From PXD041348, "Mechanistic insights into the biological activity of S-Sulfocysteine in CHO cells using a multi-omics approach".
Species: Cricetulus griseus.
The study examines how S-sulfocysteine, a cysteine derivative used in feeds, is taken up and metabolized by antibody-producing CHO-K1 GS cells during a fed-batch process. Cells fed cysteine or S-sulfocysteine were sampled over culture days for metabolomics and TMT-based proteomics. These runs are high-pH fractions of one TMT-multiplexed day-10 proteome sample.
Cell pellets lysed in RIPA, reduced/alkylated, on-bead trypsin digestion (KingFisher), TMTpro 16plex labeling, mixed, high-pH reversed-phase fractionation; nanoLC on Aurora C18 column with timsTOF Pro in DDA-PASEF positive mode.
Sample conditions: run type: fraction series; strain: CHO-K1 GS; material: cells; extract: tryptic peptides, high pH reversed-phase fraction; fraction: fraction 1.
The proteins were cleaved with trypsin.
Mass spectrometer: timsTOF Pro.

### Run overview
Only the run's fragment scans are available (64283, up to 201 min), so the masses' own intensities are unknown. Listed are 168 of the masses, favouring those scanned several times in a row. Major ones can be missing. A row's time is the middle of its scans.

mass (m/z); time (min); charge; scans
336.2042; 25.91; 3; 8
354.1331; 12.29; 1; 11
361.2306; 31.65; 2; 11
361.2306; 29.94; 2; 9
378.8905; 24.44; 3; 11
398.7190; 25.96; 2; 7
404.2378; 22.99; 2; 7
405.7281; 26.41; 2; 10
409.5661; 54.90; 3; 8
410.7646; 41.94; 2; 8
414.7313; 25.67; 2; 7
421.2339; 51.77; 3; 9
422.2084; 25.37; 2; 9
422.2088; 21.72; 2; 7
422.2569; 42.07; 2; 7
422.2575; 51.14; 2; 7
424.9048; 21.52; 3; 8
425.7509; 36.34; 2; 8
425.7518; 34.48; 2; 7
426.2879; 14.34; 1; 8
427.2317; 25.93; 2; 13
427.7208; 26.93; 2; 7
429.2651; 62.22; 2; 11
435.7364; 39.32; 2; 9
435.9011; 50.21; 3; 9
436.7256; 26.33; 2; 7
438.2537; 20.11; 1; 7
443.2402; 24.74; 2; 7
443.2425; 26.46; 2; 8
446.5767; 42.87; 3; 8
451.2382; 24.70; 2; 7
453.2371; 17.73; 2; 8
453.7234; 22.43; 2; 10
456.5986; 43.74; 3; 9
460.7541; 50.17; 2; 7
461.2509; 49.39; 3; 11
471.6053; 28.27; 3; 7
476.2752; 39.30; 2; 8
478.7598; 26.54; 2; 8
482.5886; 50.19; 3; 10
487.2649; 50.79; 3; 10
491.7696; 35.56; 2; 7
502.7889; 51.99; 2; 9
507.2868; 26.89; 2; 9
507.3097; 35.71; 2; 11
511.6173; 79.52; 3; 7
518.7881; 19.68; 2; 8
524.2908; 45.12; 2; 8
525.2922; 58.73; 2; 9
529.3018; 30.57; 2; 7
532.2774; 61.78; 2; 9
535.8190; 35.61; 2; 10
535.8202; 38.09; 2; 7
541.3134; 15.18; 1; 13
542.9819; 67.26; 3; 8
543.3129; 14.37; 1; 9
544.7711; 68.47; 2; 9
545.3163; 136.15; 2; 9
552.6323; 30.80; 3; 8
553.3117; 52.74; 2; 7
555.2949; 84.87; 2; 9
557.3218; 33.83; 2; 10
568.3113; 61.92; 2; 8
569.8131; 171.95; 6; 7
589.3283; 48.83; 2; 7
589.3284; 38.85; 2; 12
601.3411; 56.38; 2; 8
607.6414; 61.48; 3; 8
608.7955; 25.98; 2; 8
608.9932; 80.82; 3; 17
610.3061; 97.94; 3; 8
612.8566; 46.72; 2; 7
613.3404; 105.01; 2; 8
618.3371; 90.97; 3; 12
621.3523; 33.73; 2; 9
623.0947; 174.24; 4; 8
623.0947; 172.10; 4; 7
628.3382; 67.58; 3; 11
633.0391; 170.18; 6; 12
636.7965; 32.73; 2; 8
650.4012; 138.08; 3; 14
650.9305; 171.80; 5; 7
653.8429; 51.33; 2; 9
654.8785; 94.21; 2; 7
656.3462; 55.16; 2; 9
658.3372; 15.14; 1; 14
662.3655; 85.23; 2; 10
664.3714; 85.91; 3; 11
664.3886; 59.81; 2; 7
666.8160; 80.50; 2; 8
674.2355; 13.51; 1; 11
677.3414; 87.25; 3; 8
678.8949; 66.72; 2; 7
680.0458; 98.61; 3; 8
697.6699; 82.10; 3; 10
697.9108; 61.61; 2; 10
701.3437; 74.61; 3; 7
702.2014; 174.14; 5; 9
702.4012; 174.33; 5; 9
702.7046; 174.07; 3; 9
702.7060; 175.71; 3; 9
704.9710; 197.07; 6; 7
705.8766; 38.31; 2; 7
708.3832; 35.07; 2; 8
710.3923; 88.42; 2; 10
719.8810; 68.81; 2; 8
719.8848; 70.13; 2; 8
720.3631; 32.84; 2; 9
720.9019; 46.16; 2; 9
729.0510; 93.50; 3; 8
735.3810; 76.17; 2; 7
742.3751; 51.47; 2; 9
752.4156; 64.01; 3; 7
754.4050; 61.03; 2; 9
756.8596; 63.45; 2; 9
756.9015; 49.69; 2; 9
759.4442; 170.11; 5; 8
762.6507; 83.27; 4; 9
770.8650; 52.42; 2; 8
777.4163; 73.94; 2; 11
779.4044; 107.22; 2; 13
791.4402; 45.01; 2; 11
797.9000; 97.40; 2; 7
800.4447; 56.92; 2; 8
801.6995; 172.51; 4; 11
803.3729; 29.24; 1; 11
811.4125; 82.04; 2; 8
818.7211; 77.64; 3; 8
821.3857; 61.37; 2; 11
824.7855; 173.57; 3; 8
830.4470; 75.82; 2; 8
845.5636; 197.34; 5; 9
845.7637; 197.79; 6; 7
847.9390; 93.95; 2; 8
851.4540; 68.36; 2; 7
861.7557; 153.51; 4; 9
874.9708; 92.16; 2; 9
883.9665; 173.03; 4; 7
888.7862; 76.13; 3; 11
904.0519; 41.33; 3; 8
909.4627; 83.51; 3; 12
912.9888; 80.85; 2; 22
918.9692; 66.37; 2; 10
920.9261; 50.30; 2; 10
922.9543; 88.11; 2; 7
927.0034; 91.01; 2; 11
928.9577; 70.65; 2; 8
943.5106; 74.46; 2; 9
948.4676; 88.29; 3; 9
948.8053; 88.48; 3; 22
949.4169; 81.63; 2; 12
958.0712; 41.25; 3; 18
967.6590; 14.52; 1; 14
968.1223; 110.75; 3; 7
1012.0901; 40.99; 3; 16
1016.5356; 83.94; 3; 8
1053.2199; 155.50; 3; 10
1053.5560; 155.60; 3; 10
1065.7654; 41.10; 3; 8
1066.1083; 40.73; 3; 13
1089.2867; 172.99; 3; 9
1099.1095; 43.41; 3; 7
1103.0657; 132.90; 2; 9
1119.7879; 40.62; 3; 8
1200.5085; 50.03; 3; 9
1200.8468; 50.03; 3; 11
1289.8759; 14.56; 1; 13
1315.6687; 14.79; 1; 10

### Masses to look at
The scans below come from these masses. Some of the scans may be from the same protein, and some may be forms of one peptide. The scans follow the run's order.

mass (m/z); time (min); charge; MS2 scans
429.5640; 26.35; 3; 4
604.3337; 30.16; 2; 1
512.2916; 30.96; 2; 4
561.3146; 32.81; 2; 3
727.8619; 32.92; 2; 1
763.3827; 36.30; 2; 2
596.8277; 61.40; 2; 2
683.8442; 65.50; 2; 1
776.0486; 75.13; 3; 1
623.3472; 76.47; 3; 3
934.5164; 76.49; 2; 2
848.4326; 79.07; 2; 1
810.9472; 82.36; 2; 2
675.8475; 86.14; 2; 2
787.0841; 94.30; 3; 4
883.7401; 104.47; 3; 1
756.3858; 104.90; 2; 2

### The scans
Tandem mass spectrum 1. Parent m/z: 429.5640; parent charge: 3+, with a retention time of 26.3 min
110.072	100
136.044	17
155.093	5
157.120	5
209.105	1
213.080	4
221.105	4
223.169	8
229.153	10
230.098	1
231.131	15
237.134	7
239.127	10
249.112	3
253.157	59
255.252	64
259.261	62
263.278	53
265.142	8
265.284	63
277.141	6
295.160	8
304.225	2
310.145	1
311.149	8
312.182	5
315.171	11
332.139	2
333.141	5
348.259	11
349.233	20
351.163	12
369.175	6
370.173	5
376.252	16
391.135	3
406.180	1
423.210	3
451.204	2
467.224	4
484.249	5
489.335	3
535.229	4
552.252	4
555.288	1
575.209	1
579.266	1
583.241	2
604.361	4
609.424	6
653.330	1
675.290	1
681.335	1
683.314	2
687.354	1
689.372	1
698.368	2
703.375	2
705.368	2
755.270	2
Best hit: (tmtpro)-AIDNQEHR
Confidence in the match: very likely, 90%
Peak labels:
m/z 110.072: immonium H
m/z 312.182: y2
m/z 348.259: a1
m/z 376.252: b1
m/z 423.210: y3-H2O
m/z 489.335: b2
m/z 552.252: y4-NH3
m/z 604.361: b3
m/z 683.314: y5

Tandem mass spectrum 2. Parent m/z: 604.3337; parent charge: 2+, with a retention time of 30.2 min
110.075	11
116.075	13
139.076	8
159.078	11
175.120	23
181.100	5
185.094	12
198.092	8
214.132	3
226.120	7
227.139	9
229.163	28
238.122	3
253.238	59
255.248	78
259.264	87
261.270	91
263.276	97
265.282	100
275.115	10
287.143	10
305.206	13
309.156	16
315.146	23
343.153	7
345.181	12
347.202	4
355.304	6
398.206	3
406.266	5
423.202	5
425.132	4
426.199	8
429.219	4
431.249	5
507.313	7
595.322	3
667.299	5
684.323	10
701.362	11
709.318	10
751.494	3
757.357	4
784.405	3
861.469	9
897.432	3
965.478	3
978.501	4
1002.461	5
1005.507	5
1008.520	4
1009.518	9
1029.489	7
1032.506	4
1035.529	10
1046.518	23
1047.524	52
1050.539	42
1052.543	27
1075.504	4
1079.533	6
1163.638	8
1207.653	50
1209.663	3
Best hit: (tmtpro)-TTPQEATR
Confidence in the match: long shot, 25%
Peak labels:
m/z 175.120: y1
m/z 347.202: y3
m/z 406.266: b1
m/z 507.313: b2
m/z 701.362: y6
m/z 784.405: y7-H2O
m/z 861.469: b5

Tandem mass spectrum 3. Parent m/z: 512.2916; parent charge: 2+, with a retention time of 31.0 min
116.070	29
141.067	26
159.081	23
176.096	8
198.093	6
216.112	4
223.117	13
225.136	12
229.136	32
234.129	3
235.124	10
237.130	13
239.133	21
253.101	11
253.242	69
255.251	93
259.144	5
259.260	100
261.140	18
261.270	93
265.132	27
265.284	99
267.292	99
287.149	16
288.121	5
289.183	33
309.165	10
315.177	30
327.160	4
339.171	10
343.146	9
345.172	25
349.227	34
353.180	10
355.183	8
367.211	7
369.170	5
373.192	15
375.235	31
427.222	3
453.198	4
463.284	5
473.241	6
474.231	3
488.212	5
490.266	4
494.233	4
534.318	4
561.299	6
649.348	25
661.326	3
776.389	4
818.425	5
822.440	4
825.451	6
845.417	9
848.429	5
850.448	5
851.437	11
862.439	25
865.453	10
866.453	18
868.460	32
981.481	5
Best hit: (tmtpro)-GTADVTR
Confidence in the match: very likely, 90%
Peak labels:
m/z 375.235: y3
m/z 463.284: b2
m/z 490.266: y4
m/z 534.318: b3
m/z 561.299: y5
m/z 649.348: b4

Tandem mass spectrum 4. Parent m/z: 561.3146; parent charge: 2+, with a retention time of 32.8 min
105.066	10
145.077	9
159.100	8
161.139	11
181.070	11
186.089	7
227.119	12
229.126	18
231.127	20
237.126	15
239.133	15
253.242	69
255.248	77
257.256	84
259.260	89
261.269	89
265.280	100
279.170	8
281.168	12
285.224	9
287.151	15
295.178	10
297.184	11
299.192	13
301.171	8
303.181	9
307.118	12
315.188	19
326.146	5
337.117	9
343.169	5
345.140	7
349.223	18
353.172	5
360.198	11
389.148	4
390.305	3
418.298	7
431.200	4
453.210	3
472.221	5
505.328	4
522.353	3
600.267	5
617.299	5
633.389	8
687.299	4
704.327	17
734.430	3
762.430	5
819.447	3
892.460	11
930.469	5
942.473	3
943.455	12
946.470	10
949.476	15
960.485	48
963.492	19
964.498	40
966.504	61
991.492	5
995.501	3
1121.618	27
Best hit: (tmtpro)-ISQEGQR
Confidence in the match: very likely, 90%
Peak labels:
m/z 303.181: y2
m/z 343.169: y3-NH3
m/z 360.198: y3
m/z 390.305: a1
m/z 418.298: b1
m/z 472.221: y4-NH3
m/z 505.328: b2
m/z 600.267: y5-NH3
m/z 617.299: y5
m/z 633.389: b3
m/z 687.299: y6-NH3
m/z 704.327: y6
m/z 734.430: a4
m/z 762.430: b4
m/z 819.447: b5
m/z 1121.618: prec

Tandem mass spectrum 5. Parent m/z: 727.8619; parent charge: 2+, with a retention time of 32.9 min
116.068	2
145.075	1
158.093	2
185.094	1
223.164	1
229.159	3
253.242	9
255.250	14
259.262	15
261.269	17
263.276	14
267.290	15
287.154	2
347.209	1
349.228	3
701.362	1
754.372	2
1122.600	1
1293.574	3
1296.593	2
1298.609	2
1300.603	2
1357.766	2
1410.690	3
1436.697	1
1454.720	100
Best hit: (tmtpro)-SC(cam)TTPQEATR
Confidence in the match: toss-up, 60%
Peak labels:
m/z 158.093: y1-NH3
m/z 347.209: y3
m/z 701.362: y6
m/z 754.372: b4
m/z 1454.720: prec

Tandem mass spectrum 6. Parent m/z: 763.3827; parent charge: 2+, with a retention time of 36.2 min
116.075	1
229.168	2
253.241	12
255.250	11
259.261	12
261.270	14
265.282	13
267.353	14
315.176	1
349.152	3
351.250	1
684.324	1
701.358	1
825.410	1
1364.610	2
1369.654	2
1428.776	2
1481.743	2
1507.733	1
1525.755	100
Best hit: (tmtpro)-ASC(cam)TTPQEATR
Confidence in the match: toss-up, 60%
Peak labels:
m/z 684.324: y6-NH3
m/z 701.358: y6
m/z 825.410: b5
m/z 1525.755: prec

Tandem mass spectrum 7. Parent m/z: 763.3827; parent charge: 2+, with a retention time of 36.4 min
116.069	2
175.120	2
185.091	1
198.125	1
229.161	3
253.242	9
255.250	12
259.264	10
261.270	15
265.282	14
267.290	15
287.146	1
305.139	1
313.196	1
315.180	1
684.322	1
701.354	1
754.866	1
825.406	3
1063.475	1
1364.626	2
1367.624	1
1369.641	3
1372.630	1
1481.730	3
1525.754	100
Best hit: (tmtpro)-ASC(cam)TTPQEATR
Confidence in the match: likely, 75%
Peak labels:
m/z 175.120: y1
m/z 684.322: y6-NH3
m/z 701.354: y6
m/z 754.866: prec-NH3 2+
m/z 825.406: b5
m/z 1063.475: y9
m/z 1525.754: prec

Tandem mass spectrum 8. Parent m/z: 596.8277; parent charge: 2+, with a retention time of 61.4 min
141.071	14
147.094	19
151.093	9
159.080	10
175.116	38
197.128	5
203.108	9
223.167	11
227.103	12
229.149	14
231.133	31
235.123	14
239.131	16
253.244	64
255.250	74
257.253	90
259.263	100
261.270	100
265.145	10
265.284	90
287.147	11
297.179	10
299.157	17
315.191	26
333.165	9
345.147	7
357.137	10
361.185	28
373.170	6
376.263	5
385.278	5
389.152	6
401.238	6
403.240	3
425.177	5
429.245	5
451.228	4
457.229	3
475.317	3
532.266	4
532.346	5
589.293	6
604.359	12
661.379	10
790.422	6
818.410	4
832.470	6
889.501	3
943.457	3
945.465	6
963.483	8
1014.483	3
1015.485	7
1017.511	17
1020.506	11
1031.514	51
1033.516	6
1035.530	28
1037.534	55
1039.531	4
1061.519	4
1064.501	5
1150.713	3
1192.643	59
Best hit: (tmtpro)-AVEIDGER
Confidence in the match: very likely, 90%
Peak labels:
m/z 175.116: y1
m/z 361.185: y3
m/z 475.317: b2
m/z 589.293: y5
m/z 604.359: b3
m/z 832.470: b5
m/z 889.501: b6
m/z 1192.643: prec

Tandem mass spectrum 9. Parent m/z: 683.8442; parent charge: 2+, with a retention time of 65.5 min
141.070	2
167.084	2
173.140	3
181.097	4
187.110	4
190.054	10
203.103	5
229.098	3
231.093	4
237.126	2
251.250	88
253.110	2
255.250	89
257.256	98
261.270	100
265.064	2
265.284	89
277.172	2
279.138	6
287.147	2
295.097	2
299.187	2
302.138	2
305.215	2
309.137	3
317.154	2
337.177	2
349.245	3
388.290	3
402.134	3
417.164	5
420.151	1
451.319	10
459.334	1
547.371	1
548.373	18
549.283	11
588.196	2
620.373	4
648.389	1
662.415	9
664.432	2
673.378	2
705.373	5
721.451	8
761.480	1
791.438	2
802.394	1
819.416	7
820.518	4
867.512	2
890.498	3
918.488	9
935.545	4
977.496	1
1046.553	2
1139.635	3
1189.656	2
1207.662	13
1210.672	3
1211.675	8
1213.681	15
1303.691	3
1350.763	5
Best hit: (ac)-M(ox)TEADVNPK(tmtpro)
Confidence in the match: very likely, 90%
Peak labels:
m/z 190.054: b1
m/z 305.215: cleaved tag
m/z 402.134: b3-H2O
m/z 420.151: b3
m/z 451.319: y1
m/z 548.373: y2
m/z 588.196: b5-H2O
m/z 662.415: y3
m/z 761.480: y4

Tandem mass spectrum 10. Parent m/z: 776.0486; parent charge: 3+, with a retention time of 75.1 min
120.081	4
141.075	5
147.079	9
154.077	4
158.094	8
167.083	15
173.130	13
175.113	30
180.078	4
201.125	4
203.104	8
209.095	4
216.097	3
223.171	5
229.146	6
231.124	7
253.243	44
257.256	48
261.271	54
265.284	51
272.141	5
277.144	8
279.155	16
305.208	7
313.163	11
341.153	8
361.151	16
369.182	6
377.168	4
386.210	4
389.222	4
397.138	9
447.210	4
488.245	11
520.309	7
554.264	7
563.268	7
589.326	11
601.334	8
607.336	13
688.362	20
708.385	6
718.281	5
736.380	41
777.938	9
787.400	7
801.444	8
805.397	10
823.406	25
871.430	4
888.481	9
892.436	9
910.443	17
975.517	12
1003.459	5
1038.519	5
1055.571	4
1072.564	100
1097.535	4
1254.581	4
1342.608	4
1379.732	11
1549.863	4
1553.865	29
Best hit: (tmtpro)-TNSESSQSEPSSISLSEPR
Confidence in the match: near certain, 99%
Peak labels:
m/z 158.094: y1-NH3
m/z 488.245: y4
m/z 520.309: b2
m/z 589.326: b3-H2O
m/z 601.334: y5
m/z 607.336: b3
m/z 688.362: y6
m/z 708.385: a4
m/z 736.380: b4
m/z 801.444: y7
m/z 805.397: b5-H2O
m/z 823.406: b5
m/z 888.481: y8
m/z 892.436: b6-H2O
m/z 910.443: b6
m/z 975.517: y9
m/z 1038.519: b7
m/z 1072.564: y10
m/z 1254.581: b9

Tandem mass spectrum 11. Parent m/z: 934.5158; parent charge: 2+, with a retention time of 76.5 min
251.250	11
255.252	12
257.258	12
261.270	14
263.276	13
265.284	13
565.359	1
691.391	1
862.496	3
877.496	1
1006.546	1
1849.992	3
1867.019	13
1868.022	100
Best hit: (tmtpro)-SAVESVEPAENK(tmtpro)
Confidence in the match: very likely, 90%
Peak labels:
m/z 565.359: y2
m/z 691.391: b4
m/z 862.496: y5
m/z 877.496: b6
m/z 1006.546: b7
m/z 1868.022: prec

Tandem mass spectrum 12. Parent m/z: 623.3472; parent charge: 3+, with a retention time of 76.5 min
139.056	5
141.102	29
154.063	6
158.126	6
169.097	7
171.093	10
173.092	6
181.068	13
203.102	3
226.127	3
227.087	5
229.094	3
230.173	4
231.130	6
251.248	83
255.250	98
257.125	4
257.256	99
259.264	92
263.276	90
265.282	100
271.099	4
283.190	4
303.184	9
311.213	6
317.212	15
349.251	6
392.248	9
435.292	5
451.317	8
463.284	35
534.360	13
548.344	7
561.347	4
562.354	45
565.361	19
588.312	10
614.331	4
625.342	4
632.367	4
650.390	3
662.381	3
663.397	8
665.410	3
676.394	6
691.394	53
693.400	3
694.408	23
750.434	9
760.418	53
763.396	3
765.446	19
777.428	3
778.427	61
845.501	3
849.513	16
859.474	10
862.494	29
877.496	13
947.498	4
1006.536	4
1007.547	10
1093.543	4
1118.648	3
The same neutral mass as scan 11, in a different charge state and at about the same time. Shared peaks include that scan's b4, b6, b7, y2 and y5.
Best hit: (tmtpro)-SAVESVEPAENK(tmtpro)
Confidence in the match: near certain, 99%
Peak labels:
m/z 283.190: y2 2+
m/z 392.248: b1
m/z 435.292: a2
m/z 451.317: y1
m/z 463.284: b2
m/z 534.360: a3
m/z 548.344: y2-NH3
m/z 562.354: b3
m/z 565.361: y2
m/z 663.397: a4
m/z 676.394: y3-H2O
m/z 691.394: b4
m/z 694.408: y3
m/z 750.434: a5
m/z 760.418: b5-H2O
m/z 765.446: y4
m/z 778.427: b5
m/z 859.474: b6-H2O
m/z 862.494: y5
m/z 877.496: b6
m/z 1006.536: b7

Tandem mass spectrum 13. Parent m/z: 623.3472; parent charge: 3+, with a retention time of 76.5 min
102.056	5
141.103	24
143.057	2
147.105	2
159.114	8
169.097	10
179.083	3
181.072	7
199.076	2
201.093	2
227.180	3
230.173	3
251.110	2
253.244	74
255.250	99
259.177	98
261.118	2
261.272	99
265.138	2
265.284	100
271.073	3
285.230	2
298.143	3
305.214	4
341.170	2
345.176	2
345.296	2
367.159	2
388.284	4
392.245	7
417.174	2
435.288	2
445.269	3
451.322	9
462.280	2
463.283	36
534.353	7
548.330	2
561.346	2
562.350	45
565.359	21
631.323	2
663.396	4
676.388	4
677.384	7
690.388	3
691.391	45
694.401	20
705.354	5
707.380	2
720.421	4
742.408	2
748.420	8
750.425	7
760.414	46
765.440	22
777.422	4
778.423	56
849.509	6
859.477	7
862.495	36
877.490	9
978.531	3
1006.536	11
The same precursor as scan 12 and at about the same time. Shared peaks include scan 12's b5, b6, b7, y1, y2, y3, y4 and y5.
Best hit: (tmtpro)-SAVESVEPAENK(tmtpro)
Confidence in the match: near certain, 99%
Peak labels:
m/z 102.056: immonium E
m/z 305.214: cleaved tag
m/z 392.245: b1
m/z 435.288: a2
m/z 445.269: b2-H2O
m/z 451.322: y1
m/z 463.283: b2
m/z 534.353: a3
m/z 548.330: y2-NH3
m/z 562.350: b3
m/z 565.359: y2
m/z 663.396: a4
m/z 676.388: y3-H2O
m/z 677.384: y3-NH3
m/z 691.391: b4
m/z 694.401: y3
m/z 748.420: y4-NH3
m/z 750.425: a5
m/z 760.414: b5-H2O
m/z 765.440: y4
m/z 778.423: b5
m/z 859.477: b6-H2O
m/z 862.495: y5
m/z 877.490: b6
m/z 1006.536: b7

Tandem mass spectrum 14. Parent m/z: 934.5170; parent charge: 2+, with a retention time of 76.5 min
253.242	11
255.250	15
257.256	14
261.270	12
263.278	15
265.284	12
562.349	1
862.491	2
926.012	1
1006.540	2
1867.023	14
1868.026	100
The same neutral mass as scan 12, in a different charge state and at about the same time. Shared peaks include that scan's b3, b7 and y5.
Best hit: (tmtpro)-SAVESVEPAENK(tmtpro)
Confidence in the match: toss-up, 60%
Peak labels:
m/z 562.349: b3
m/z 862.491: y5
m/z 926.012: prec-NH3 2+
m/z 1006.540: b7
m/z 1868.026: prec

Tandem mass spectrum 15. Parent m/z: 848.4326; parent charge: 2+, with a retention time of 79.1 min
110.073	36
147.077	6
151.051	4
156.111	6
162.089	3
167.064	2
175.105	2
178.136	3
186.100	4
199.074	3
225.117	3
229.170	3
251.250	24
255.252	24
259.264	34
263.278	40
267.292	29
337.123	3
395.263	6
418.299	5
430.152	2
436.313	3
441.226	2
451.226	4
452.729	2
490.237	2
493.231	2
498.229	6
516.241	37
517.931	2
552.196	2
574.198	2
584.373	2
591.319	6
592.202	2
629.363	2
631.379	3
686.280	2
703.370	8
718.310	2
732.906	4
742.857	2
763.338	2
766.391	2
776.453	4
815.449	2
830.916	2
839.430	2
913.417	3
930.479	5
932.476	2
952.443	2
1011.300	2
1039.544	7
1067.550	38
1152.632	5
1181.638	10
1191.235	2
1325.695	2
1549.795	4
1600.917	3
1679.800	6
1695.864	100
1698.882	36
Best hit: (tmtpro)-LPDNADHIPQGSQ
Confidence in the match: near certain, 99%
Peak labels:
m/z 110.073: immonium H
m/z 147.077: y1
m/z 418.299: b1
m/z 498.229: y5-H2O
m/z 516.241: y5
m/z 703.370: b10 2+
m/z 766.391: y7
m/z 815.449: b5
m/z 839.430: prec-H2O 2+
m/z 930.479: b6
m/z 952.443: y9
m/z 1039.544: a7
m/z 1067.550: b7
m/z 1549.795: b12
m/z 1695.864: prec

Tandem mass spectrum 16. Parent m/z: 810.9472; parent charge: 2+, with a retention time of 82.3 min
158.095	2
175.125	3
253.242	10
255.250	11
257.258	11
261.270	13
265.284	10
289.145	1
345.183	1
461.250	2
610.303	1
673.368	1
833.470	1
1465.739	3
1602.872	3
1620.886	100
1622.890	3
Best hit: (tmtpro)-AESQLIVDNATR
Confidence in the match: toss-up, 60%
Peak labels:
m/z 158.095: y1-NH3
m/z 461.250: y4
m/z 833.470: b5
m/z 1620.886: prec

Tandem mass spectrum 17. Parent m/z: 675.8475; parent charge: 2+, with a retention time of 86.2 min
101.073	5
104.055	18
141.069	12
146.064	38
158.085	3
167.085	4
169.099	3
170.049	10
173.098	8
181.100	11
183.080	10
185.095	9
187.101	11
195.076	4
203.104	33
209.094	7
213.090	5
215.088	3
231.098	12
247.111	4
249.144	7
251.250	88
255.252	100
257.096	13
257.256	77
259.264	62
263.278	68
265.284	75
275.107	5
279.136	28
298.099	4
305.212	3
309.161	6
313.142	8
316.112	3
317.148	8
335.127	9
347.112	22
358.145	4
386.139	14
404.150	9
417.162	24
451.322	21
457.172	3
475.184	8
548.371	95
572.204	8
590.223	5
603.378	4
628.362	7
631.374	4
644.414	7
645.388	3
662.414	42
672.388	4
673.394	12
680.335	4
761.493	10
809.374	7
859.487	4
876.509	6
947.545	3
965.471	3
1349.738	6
Compared with scan 9, the neutral mass is about 15.99 Da lighter. Recurring here: scan 9's y1, y2, y3 and y4. Moved by the same mass: that scan's b3 to 404.150.
Best hit: (ac)-MTEADVNPK(tmtpro)
Confidence in the match: near certain, 99%
Peak labels:
m/z 104.055: immonium M
m/z 146.064: a1
m/z 247.111: a2
m/z 257.096: b2-H2O
m/z 275.107: b2
m/z 305.212: cleaved tag
m/z 316.112: int EAD
m/z 386.139: b3-H2O
m/z 404.150: b3
m/z 417.162: int TEAD
m/z 451.322: y1
m/z 457.172: b4-H2O
m/z 475.184: b4
m/z 548.371: y2
m/z 572.204: b5-H2O
m/z 590.223: b5
m/z 645.388: y3-NH3
m/z 662.414: y3
m/z 761.493: y4
m/z 859.487: y5-NH3
m/z 876.509: y5
m/z 947.545: y6

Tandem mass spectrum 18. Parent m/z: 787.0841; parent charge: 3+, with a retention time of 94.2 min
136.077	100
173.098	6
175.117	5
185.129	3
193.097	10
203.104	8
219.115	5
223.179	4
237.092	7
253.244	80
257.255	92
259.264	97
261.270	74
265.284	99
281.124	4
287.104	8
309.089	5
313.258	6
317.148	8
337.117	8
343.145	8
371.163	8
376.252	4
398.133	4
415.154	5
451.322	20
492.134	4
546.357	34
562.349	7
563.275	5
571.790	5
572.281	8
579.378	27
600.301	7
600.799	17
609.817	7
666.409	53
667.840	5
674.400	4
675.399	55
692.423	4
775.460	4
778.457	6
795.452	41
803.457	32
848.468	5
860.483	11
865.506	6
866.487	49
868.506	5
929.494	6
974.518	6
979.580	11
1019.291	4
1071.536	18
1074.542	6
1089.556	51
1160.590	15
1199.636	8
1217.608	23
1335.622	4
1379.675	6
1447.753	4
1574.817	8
Best hit: (tmtpro)-AGLEQGNDAGYLAESQK(tmtpro)
Confidence in the match: near certain, 99%
Peak labels:
m/z 136.077: immonium Y
m/z 185.129: int LA
m/z 376.252: b1
m/z 415.154: int QGND
m/z 451.322: y1
m/z 546.357: b3
m/z 562.349: y2-NH3
m/z 579.378: y2
m/z 666.409: y3
m/z 675.399: b4
m/z 775.460: a5
m/z 795.452: y4
m/z 803.457: b5
m/z 848.468: y5-H2O
m/z 860.483: b6
m/z 866.487: y5
m/z 974.518: b7
m/z 979.580: y6
m/z 1071.536: b8-H2O
m/z 1089.556: b8
m/z 1160.590: b9
m/z 1217.608: b10

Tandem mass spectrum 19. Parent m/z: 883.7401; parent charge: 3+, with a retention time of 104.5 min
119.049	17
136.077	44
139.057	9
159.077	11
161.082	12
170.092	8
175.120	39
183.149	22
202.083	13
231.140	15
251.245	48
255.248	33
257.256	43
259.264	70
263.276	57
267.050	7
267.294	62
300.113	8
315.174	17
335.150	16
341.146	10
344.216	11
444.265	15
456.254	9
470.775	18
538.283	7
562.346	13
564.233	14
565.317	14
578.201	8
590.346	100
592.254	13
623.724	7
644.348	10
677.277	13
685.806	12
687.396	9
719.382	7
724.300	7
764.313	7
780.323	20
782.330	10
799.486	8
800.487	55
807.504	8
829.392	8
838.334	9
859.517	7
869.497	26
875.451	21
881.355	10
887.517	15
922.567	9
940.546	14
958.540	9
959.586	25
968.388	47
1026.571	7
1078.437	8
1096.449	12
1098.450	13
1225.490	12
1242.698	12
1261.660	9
Best hit: (tmtpro)-DGLPLSASTDYEQSTGMQEC(cam)R
Confidence in the match: near certain, 99%
Peak labels:
m/z 136.077: immonium Y
m/z 175.120: y1
m/z 335.150: y2
m/z 562.346: a3
m/z 590.346: b3
m/z 592.254: y4
m/z 687.396: b4
m/z 780.323: y6
m/z 800.487: b5
m/z 859.517: a6
m/z 869.497: b6-H2O
m/z 881.355: y7
m/z 887.517: b6
m/z 940.546: b7-H2O
m/z 958.540: b7
m/z 968.388: y8
m/z 1078.437: y9-H2O
m/z 1096.449: y9
m/z 1225.490: y10
m/z 1261.660: b10

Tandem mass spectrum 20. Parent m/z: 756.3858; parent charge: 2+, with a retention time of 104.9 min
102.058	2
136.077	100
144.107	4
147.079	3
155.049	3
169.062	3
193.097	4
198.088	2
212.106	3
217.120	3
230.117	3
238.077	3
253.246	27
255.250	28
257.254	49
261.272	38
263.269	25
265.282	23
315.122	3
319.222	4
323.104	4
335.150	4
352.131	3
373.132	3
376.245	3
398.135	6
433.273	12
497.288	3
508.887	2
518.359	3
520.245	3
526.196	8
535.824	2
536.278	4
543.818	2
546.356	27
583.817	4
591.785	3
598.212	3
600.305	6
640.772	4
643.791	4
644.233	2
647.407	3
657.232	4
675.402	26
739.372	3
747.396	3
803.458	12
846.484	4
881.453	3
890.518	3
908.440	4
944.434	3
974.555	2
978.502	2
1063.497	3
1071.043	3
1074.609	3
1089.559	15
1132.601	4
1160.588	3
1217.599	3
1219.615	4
Compared with scan 18, the neutral mass is about 847.47 Da lighter. The peaks in common include scan 18's b1, b3, b4, b5, b8, b9 and b10.
Best hit: (tmtpro)-AGLEQGNDAGYL
Confidence in the match: near certain, 99%
Peak labels:
m/z 136.077: immonium Y
m/z 376.245: b1
m/z 433.273: b2
m/z 518.359: a3
m/z 520.245: y5-H2O
m/z 546.356: b3
m/z 647.407: a4
m/z 675.402: b4
m/z 803.458: b5
m/z 1089.559: b8
m/z 1160.588: b9
m/z 1217.599: b10

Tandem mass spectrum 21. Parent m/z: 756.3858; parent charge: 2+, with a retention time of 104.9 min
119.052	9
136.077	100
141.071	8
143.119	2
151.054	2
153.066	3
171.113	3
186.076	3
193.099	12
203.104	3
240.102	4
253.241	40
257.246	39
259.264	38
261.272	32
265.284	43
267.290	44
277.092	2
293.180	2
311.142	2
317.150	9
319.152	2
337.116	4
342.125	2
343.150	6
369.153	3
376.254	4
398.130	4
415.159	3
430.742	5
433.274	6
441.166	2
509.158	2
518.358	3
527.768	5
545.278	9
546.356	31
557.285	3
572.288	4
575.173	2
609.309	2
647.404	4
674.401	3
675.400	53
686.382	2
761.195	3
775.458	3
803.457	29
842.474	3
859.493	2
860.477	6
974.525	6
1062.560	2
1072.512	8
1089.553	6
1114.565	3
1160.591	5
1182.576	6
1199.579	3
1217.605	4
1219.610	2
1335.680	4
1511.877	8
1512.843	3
Same precursor as scan 20 and at about the same time. Recurring here: scan 20's b1, b2, b3, b4, b5, b8, b9 and b10.
Best hit: (tmtpro)-AGLEQGNDAGYL
Confidence in the match: near certain, 99%
Peak labels:
m/z 136.077: immonium Y
m/z 376.254: b1
m/z 415.159: int QGND
m/z 433.274: b2
m/z 518.358: a3
m/z 546.356: b3
m/z 647.404: a4
m/z 675.400: b4
m/z 803.457: b5
m/z 842.474: b6-H2O
m/z 860.477: b6
m/z 974.525: b7
m/z 1072.512: b8-NH3
m/z 1089.553: b8
m/z 1160.591: b9
m/z 1199.579: b10-H2O
m/z 1217.605: b10

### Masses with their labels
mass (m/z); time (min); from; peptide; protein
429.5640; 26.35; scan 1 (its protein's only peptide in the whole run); (tmtpro)-AIDNQEHR; Lsm14a (rests on one peptide)
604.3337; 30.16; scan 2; (tmtpro)-TTPQEATR (only a guess); Hadha, if the peptide is right
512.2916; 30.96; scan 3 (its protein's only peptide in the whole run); (tmtpro)-GTADVTR; Solute carrier family 2, facilitated glucose transporter member 1 (A0A3L7I7X8) (rests on one peptide)
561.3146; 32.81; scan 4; (tmtpro)-ISQEGQR; Hadha
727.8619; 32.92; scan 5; (tmtpro)-SC(cam)TTPQEATR (uncertain); Hadha, if the peptide is right
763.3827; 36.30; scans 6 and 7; (tmtpro)-ASC(cam)TTPQEATR (uncertain); Hadha, if the peptide is right
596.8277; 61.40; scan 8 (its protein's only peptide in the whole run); (tmtpro)-AVEIDGER; Rab33b (rests on one peptide)
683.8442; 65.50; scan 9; (ac)-M(ox)TEADVNPK(tmtpro); NHP2-like protein 1 (A0A8C2QKX5)
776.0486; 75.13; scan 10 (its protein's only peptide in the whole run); (tmtpro)-TNSESSQSEPSSISLSEPR; Cep43 (rests on one peptide)
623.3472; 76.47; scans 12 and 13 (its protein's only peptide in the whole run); (tmtpro)-SAVESVEPAENK(tmtpro); Signal recognition particle 14 kDa protein (G3HHU4) (rests on one peptide)
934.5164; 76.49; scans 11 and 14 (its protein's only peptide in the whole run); (tmtpro)-SAVESVEPAENK(tmtpro); Signal recognition particle 14 kDa protein (G3HHU4) (rests on one peptide)
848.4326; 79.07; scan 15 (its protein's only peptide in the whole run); (tmtpro)-LPDNADHIPQGSQ; Ecd (rests on one peptide)
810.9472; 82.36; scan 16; (tmtpro)-AESQLIVDNATR (uncertain); Helb, if the peptide is right
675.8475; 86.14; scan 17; (ac)-MTEADVNPK(tmtpro); NHP2-like protein 1 (A0A8C2QKX5)
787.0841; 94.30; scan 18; (tmtpro)-AGLEQGNDAGYLAESQK(tmtpro); Hadha
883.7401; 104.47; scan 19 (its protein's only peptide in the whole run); (tmtpro)-DGLPLSASTDYEQSTGMQEC(cam)R; Vesicle-trafficking protein SEC22a (A0A061I855) (rests on one peptide)
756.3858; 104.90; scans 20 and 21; (tmtpro)-AGLEQGNDAGYL; Hadha

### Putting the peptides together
- Scans 4, 18, 20 and 21: 3 peptides of Trifunctional enzyme subunit alpha, mitochondrial (Hadha, G3GXQ3). These scans cover residues 119-125 and 310-326 of its 763 residues. Scans 2, 5, 6 and 7 may belong here too.